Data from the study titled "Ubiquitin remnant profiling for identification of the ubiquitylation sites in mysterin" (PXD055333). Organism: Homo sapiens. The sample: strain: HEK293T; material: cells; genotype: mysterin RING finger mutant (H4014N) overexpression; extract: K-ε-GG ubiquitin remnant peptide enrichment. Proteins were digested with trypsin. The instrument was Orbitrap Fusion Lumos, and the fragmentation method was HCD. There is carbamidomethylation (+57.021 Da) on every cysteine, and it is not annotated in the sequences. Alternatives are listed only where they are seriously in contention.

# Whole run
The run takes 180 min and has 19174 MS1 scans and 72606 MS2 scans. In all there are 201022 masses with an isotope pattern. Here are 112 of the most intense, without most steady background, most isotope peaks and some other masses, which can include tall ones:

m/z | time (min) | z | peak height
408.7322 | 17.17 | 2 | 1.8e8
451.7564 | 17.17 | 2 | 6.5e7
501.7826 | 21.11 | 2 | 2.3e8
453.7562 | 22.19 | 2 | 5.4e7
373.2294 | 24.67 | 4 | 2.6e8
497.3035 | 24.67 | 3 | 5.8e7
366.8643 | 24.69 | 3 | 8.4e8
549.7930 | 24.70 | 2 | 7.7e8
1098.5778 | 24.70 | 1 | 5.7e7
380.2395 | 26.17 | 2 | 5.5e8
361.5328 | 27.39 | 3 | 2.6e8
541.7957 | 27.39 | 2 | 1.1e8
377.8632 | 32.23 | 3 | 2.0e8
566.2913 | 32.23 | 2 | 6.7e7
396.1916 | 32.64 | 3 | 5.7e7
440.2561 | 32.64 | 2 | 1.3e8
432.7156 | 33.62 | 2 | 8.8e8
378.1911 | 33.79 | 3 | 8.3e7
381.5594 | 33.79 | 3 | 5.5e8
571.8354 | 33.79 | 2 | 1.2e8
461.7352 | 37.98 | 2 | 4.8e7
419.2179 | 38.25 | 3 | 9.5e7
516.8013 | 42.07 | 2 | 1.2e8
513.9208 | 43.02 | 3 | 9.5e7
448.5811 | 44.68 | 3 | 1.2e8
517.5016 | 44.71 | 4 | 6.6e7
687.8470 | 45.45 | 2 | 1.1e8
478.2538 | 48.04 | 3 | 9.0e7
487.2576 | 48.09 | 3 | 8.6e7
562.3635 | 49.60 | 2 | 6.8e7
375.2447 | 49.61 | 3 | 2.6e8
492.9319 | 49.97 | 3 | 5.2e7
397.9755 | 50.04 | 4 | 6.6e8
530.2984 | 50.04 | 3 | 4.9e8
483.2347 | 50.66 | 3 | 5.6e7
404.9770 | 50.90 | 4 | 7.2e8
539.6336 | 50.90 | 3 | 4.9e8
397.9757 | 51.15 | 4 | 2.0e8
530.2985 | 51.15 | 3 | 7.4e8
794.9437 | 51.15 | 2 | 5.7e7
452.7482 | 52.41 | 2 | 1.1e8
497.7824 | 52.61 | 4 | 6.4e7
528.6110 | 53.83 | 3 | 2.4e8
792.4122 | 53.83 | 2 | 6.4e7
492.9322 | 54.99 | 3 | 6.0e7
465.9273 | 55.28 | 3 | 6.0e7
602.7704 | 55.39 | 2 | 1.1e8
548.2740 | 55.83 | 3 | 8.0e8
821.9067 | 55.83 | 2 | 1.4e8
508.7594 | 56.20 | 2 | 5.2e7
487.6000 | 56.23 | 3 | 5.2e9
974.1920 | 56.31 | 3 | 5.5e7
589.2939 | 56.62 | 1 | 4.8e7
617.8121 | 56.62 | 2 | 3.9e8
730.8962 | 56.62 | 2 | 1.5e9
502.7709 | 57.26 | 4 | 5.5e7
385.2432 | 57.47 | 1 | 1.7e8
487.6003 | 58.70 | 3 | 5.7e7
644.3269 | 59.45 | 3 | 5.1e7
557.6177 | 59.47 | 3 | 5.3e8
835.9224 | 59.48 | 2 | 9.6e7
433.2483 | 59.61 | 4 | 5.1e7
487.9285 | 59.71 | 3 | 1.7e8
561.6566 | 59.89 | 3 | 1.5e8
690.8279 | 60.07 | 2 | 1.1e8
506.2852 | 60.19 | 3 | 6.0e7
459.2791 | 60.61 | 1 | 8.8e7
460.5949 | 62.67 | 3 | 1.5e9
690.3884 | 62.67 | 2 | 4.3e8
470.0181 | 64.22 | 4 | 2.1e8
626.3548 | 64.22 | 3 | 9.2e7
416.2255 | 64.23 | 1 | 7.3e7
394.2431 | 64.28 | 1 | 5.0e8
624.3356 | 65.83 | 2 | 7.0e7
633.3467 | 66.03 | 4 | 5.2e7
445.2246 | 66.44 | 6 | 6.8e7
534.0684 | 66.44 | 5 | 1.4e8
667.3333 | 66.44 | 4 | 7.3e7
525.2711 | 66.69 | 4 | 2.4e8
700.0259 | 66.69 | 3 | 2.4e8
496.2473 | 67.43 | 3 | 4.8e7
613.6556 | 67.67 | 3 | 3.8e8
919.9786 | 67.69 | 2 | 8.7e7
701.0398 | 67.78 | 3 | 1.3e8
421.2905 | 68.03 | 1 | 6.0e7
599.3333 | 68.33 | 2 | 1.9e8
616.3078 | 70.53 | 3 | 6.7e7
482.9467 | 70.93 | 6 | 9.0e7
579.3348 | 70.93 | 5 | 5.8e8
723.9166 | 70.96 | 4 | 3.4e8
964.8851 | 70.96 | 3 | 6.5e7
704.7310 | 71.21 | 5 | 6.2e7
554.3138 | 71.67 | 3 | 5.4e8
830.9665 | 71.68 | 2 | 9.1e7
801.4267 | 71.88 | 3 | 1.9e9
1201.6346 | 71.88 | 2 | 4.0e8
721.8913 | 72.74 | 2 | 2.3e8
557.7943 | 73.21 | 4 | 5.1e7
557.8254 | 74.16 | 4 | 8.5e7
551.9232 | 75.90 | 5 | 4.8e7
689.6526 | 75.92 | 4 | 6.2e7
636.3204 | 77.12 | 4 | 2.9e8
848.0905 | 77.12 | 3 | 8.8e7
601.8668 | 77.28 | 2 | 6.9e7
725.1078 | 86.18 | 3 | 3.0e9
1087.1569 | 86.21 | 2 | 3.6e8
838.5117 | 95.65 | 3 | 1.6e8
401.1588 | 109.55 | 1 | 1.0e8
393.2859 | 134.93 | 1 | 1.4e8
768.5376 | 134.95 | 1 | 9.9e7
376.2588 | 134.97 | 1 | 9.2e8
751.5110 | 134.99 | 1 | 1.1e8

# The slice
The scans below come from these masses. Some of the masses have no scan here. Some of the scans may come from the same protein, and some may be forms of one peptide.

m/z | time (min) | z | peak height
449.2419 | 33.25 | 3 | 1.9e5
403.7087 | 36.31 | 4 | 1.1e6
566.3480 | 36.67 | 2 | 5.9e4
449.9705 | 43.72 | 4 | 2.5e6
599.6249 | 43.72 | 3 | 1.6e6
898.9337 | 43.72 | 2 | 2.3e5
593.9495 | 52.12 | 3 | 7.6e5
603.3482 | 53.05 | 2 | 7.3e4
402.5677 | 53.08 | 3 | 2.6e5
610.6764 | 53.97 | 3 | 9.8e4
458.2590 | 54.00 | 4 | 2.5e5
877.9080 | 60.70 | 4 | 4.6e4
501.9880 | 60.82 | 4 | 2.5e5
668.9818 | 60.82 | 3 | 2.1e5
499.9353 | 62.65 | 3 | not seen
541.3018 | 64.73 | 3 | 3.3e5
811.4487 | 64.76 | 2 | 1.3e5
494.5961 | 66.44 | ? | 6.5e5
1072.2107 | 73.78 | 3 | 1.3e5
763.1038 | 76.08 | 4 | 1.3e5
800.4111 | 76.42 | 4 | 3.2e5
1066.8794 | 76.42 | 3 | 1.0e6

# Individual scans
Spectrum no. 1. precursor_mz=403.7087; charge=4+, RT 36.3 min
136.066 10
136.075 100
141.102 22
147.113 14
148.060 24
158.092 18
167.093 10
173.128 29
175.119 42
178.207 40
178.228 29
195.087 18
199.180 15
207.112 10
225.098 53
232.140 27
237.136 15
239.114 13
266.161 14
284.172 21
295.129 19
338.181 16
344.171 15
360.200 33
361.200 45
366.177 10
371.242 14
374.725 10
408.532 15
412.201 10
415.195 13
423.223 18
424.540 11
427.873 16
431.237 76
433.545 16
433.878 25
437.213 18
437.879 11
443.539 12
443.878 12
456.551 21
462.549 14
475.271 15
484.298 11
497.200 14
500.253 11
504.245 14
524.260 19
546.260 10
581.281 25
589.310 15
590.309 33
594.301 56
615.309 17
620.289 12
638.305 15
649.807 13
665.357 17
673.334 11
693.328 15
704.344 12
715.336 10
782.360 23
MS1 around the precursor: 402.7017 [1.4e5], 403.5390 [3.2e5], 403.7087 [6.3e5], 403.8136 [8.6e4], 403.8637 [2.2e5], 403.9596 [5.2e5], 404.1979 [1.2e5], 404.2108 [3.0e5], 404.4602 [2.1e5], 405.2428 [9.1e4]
Peak assignments:
148.060 y1 +E
295.129 y2 +F
423.223 y3 +K
665.357 y4 +K(gg)
581.281 y8++
649.807 y9++ +H
433.545 y9+++
693.328 y10++ +S
462.549 y10+++
500.253 y11+++ +L
199.180 a2
433.878 y9+++ 13C
Top candidate: ILSHTEEHK(gg)KFE
Conf.: moderate
Could also be: ILSHTEEHKK(gg)FE, very low
The fragments leave the site open.

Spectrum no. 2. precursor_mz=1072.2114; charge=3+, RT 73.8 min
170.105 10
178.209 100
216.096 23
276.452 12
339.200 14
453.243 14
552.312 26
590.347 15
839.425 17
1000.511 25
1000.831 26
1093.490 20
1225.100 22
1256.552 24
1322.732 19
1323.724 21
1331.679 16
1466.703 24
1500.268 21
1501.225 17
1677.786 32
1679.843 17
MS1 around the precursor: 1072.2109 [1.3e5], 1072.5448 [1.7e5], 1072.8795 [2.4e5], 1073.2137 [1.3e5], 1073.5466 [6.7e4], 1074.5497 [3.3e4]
Peak assignments:
1093.490 y9
1256.552 y10 +Y
1466.703 y12 +PL
1677.786 y14 +PN
1500.268 y25++
1000.511 y25+++
216.096 b2 +SQ
339.200 int(QPL)
453.243 int(PLQN)
552.312 int(PLQNV)
Top candidate: SQPLQNVSTVLQK(gg)PNPLYNQNTDM(ox)VQK
Conf.: low

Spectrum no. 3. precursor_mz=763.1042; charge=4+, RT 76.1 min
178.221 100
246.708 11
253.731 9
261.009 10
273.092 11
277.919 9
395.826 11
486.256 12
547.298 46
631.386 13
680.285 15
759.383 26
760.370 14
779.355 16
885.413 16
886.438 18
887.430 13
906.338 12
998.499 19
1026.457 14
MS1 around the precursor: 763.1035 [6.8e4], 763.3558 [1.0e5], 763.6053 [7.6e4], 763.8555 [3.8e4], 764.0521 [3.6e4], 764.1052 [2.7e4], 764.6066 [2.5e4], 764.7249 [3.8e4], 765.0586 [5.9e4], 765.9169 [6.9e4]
Peak assignments:
547.298 y4
759.383 y6 +PD
1026.457 y15++
885.413 b8
998.499 b9 +L
Top candidate: KLPDGMDQLPEK(gg)WYCSNNPDPQFR
Conf.: low

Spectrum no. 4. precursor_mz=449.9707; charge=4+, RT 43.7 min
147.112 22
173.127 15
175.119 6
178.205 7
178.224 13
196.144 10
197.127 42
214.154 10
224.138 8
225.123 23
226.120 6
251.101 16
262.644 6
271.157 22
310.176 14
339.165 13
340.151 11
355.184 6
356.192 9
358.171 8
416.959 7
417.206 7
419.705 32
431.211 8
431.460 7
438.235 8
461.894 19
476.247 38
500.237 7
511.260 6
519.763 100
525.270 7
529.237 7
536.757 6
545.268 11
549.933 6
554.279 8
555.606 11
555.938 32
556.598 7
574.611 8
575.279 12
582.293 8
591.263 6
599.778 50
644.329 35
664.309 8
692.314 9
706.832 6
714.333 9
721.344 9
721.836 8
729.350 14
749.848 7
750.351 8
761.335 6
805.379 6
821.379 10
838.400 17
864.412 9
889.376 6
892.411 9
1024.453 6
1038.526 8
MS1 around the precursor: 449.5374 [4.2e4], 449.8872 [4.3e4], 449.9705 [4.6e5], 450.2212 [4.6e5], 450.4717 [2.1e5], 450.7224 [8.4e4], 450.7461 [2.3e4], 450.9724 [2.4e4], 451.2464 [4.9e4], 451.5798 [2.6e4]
Peak assignments:
147.112 y1 +K
310.176 y2 +Y
438.235 y3 +Q
355.184 y5++ +RD
838.400 y6 +E
419.705 y6++
476.247 y7++ +I
1038.526 y8 +S
519.763 y8++
599.778 y9++ +C
821.379 y6-NH3
591.263 y9-NH3++
224.138 b2-H2O
225.123 b2-NH3
339.165 b3-H2O
340.151 b3-NH3
582.293 b4-NH3
214.154 a2
358.171 int(DK(gg))
529.237 int(ERDQ)
Top candidate: QLDK(gg)CSIERDQYK
Conf.: very high

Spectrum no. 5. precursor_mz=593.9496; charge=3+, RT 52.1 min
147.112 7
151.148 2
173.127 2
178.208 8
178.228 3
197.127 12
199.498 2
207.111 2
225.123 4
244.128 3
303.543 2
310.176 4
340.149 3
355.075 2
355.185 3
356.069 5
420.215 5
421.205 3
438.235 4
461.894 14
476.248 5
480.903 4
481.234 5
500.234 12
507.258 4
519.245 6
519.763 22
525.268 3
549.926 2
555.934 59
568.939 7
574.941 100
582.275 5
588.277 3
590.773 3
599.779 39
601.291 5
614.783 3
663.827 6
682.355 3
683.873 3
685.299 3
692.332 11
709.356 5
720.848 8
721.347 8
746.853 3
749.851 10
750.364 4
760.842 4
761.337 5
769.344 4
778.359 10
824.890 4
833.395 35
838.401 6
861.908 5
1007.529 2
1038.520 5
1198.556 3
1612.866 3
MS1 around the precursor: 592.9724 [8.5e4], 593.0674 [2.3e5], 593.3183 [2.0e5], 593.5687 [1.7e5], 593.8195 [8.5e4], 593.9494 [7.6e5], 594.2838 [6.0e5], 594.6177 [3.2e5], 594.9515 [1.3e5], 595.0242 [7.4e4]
Compared with scan 4, the neutral mass is about 17.03 Da lighter. Shared peaks include that scan's y2, y3, y5++, y6, y7++, y8, y8++ and y9++.
Peak assignments:
147.112 y1 +K
310.176 y2 +Y
438.235 y3 +Q
709.356 y5 +RD
355.185 y5++
838.401 y6 +E
476.248 y7++ +I
1038.520 y8 +S
519.763 y8++
1198.556 y9 +C
599.779 y9++
720.848 y10++ +K(gg)
480.903 y10+++
778.359 y11++ +D
519.245 y11+++
225.123 b2 +(pyro)-QL
340.149 b3 +D
421.205 y3-NH3
692.332 y5-NH3
590.773 y9-H2O++
207.111 b2-H2O
197.127 a2
588.277 precursor-NH3+++
481.234 y10+++ 13C
721.347 y10++ 13C
Top candidate: (pyro)-QLDK(gg)CSIERDQYK
Conf.: very high

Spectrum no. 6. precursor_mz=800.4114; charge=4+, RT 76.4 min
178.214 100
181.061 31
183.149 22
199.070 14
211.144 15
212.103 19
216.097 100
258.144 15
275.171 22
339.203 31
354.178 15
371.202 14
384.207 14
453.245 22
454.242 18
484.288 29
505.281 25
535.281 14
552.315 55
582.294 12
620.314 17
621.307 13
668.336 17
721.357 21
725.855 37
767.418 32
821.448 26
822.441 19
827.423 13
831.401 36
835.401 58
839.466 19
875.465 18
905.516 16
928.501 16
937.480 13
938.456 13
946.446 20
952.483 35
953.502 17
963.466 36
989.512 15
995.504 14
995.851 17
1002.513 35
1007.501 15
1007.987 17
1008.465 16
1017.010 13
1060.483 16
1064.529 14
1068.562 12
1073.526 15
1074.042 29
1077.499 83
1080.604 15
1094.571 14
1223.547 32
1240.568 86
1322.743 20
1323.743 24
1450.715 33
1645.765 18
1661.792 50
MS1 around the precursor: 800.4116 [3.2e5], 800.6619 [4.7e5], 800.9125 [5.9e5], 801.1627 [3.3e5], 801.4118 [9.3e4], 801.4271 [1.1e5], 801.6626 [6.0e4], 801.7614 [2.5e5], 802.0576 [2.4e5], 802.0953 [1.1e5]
Peak assignments:
275.171 y2 +QK
505.281 y4 +MV
620.314 y5 +D
721.357 y6 +T
835.401 y7 +N
963.466 y8 +Q
1077.499 y9 +N
1240.568 y10 +Y
1450.715 y12 +PL
725.855 y12++
1661.792 y14 +PN
831.401 y14++
952.483 y15++ +K(gg)
216.097 b2 +SQ
668.336 b6
767.418 b7 +V
258.144 y2-NH3
946.446 y8-NH3
1060.483 y9-NH3
1223.547 y10-NH3
1007.501 y16-H2O++
1007.987 y16-NH3++
1064.529 y17-NH3++
199.070 b2-NH3
937.480 b9-H2O
938.456 b9-NH3
183.149 int(PL-CO)
211.144 int(PL)
212.103 int(PN)
339.203 int(QPL)
371.202 int(QK(gg))
453.245 int(PLQN)
454.242 int(K(gg)PN)
484.288 int(LQK(gg))
552.315 int(PLQNV)
Top candidate: SQPLQNVSTVLQK(gg)PNPLYNQNTDMVQK
Conf.: very high

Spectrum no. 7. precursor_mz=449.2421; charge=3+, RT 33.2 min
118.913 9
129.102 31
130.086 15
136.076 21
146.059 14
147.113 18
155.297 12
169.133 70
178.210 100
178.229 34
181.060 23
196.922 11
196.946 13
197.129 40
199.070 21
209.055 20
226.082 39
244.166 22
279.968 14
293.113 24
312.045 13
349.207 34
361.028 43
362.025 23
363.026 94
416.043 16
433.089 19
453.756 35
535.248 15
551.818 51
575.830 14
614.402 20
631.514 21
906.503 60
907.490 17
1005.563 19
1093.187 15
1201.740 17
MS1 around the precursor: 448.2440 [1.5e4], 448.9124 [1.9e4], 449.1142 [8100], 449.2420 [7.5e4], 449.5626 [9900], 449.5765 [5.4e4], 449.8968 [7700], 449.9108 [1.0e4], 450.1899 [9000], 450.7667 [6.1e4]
Peak assignments:
147.113 y1 +K
244.166 y2 +P
614.402 y4 +K(gg)K
906.503 y6 +YE
453.756 y6++
1005.563 y7 +V
551.818 y8++ +P
129.102 y1-H2O
130.086 y1-NH3
226.082 b2-H2O
535.248 int(YEK(gg))
136.076 Imm-Y
Top candidate: ENPVYEK(gg)KPK
Conf.: low
Could also be: ENPVYEKK(gg)PK, low
The fragments leave the site open.

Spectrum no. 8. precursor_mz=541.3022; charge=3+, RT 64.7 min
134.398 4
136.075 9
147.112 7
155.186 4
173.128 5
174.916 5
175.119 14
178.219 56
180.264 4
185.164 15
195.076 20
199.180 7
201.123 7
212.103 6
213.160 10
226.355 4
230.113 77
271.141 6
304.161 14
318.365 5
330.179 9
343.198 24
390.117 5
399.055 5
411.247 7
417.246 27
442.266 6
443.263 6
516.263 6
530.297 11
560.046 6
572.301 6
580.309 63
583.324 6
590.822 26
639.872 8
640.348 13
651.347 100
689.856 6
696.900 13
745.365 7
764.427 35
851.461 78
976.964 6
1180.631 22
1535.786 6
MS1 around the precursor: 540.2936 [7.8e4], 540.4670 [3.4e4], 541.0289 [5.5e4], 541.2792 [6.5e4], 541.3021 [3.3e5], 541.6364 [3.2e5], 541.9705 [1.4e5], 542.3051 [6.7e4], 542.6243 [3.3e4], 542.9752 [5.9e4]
Peak assignments:
175.119 y1 +R
304.161 y2 +E
417.246 y3 +I
580.309 y4 +Y
651.347 y5 +A
764.427 y6 +L
851.461 y7 +S
1180.631 y9 +SK(gg)
590.822 y9++
640.348 y10++ +V
696.900 y11++ +L
230.113 b2 +TQ
343.198 b3 +L
442.266 b4 +V
212.103 b2-H2O
173.128 int(SL-CO)
185.164 int(LV-CO)
201.123 int(SL)
213.160 int(LV)
330.179 int(SK(gg))
443.263 int(K(gg)SL)
530.297 int(SK(gg)SL)
136.075 Imm-Y
Top candidate: TQLVSK(gg)SLAYIER
Conf.: very high

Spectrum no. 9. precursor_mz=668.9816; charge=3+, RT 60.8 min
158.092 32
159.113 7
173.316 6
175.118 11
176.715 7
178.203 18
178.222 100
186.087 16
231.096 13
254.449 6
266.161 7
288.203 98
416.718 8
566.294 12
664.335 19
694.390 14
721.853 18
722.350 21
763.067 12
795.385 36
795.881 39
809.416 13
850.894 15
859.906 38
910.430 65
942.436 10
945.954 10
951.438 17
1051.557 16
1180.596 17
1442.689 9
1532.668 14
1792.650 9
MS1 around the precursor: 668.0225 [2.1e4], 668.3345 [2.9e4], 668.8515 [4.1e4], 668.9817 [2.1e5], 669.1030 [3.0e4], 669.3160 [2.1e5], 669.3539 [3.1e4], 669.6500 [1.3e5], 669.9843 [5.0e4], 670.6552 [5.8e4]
Peak assignments:
175.118 y1 +R
288.203 y2 +I
566.294 y4 +YD
694.390 y5 +K
809.416 y6 +D
1051.557 y7 +K(gg)
1180.596 y8 +E
664.335 y9++ +F
1442.689 y10 +D
721.853 y10++
795.385 y11++ +F
859.906 y12++ +E
910.430 y13++ +T
945.954 y14++ +A
186.087 b2 +NA
850.894 y12-H2O++
158.092 a2
231.096 int(TE)
722.350 y10++ 13C
795.881 y11++ 13C
Top candidate: NATEFDFEK(gg)DKYDIR
Conf.: very high

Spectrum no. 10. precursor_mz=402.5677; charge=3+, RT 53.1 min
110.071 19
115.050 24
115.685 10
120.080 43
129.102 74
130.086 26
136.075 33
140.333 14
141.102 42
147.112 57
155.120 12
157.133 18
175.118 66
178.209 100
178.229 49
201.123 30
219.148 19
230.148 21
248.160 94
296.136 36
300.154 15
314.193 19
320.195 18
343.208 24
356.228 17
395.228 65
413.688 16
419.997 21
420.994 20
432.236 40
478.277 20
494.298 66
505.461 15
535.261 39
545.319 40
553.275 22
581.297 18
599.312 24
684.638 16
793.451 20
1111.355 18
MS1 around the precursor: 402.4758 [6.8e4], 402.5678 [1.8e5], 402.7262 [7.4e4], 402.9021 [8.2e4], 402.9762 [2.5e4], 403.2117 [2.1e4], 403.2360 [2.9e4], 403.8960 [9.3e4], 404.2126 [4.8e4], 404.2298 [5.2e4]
Peak assignments:
147.112 y1 +K
248.160 y2 +T
395.228 y3 +F
494.298 y4 +V
793.451 y7 +DAI
599.312 b5
129.102 y1-H2O
130.086 y1-NH3
230.148 y2-H2O
581.297 b5-H2O
300.154 int(DAI)
120.080 Imm-F
Top candidate: LGK(gg)DAIVFTK
Conf.: very high

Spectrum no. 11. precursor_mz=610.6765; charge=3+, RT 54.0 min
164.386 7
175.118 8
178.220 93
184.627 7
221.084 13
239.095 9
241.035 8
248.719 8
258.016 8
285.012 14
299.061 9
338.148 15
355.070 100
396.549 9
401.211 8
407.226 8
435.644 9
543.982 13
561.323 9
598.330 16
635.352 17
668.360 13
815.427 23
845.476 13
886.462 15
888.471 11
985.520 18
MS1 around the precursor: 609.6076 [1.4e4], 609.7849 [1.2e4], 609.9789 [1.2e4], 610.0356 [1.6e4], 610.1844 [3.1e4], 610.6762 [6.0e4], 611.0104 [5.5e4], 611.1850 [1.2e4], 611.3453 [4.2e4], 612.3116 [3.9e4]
Peak assignments:
175.118 y1 +R
668.360 y4 +NK(gg)H
815.427 y5 +F
886.462 y6 +A
985.520 y7 +V
598.330 y9++ +PI
543.982 y13+++
338.148 b3 +AEH
635.352 b6 +VVV
845.476 b8 +PI
Top candidate: AEHVVVPIVAFNK(gg)HR
Conf.: very high

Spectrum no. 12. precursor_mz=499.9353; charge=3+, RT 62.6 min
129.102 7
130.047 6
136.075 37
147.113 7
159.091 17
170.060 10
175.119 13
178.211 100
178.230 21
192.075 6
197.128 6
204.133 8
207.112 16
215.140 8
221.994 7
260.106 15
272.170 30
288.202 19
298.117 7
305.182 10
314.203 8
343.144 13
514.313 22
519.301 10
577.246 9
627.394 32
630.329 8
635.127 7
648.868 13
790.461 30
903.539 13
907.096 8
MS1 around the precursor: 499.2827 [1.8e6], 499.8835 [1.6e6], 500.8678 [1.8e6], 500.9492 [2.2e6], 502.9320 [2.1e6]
Peak assignments:
175.119 y1 +R
272.170 y2 +P
514.313 y3 +K(gg)
627.394 y4 +L
314.203 y4++
790.461 y5 +Y
903.539 y6 +L
577.246 b5-H2O
207.112 a2
136.075 Imm-Y
Top candidate: AYCSILYLK(gg)PR
Conf.: high

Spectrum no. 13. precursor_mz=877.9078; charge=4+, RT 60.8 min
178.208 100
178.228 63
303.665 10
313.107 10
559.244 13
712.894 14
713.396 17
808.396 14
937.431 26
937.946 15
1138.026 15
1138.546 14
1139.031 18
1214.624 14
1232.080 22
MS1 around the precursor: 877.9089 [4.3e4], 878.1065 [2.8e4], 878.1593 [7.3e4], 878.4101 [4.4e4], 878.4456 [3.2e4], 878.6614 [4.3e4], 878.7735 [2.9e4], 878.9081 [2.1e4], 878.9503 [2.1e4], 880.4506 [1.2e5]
Peak assignments:
808.396 y13++
937.431 y15++ +EE
1138.026 y19++
1232.080 y21++ +ST
559.244 b5
Top candidate: STNQQTATDVSTSSNIEESVNHM(ox)DGESLK(gg)LR
Conf.: low

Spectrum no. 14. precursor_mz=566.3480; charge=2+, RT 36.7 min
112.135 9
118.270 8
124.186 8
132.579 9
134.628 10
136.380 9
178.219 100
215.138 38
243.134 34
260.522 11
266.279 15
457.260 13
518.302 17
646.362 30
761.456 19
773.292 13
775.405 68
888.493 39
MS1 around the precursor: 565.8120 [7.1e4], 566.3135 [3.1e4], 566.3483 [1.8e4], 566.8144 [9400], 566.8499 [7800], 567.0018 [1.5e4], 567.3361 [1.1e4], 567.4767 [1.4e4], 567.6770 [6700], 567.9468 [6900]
Peak assignments: none made
Top candidate: unknown

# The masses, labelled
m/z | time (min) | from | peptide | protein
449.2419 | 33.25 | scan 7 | ENPVYEK(gg)KPK (site uncertain) | RPL5
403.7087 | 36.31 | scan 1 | ILSHTEEHK(gg)KFE (site uncertain) | HACD2
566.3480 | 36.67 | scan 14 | unknown | -
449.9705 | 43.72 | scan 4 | QLDK(gg)CSIERDQYK | MORC3
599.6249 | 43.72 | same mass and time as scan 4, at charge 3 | QLDK(gg)CSIERDQYK | MORC3
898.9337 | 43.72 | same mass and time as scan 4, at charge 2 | QLDK(gg)CSIERDQYK | MORC3
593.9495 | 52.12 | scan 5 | (pyro)-QLDK(gg)CSIERDQYK | MORC3
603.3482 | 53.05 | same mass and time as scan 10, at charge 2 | LGK(gg)DAIVFTK | MORC3 (or a close relative)
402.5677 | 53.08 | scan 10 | LGK(gg)DAIVFTK | MORC3 (or a close relative)
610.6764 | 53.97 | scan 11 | AEHVVVPIVAFNK(gg)HR | MORC3
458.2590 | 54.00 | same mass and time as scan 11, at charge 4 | AEHVVVPIVAFNK(gg)HR | MORC3
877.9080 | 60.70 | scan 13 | STNQQTATDVSTSSNIEESVNHM(ox)DGESLK(gg)LR (uncertain) | MORC3, if the peptide is right
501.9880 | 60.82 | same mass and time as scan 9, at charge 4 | NATEFDFEK(gg)DKYDIR | MORC3
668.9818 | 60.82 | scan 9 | NATEFDFEK(gg)DKYDIR | MORC3
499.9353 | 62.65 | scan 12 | AYCSILYLK(gg)PR | MORC3
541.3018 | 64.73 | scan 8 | TQLVSK(gg)SLAYIER | MORC3
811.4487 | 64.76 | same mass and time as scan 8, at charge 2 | TQLVSK(gg)SLAYIER | MORC3
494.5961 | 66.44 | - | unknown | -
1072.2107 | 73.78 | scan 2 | SQPLQNVSTVLQK(gg)PNPLYNQNTDM(ox)VQK (uncertain) | CLINT1, if the peptide is right
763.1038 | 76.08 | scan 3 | KLPDGMDQLPEK(gg)WYCSNNPDPQFR (uncertain) | MORC3, if the peptide is right
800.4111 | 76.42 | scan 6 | SQPLQNVSTVLQK(gg)PNPLYNQNTDMVQK | CLINT1
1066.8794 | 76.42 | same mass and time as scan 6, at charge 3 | SQPLQNVSTVLQK(gg)PNPLYNQNTDMVQK | CLINT1

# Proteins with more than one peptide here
- Scans 4, 5, 8, 9, 10, 11 and 12: 6 peptides of MORC family CW-type zinc finger protein 3 (MORC3, Q14149). These scans cover residues 111-120, 140-154, 206-220, 253-263, 275-287 and 822-834 of its 939 residues. 1 of the peptides could also come from a close relative. Scans 3 and 13 may belong here too.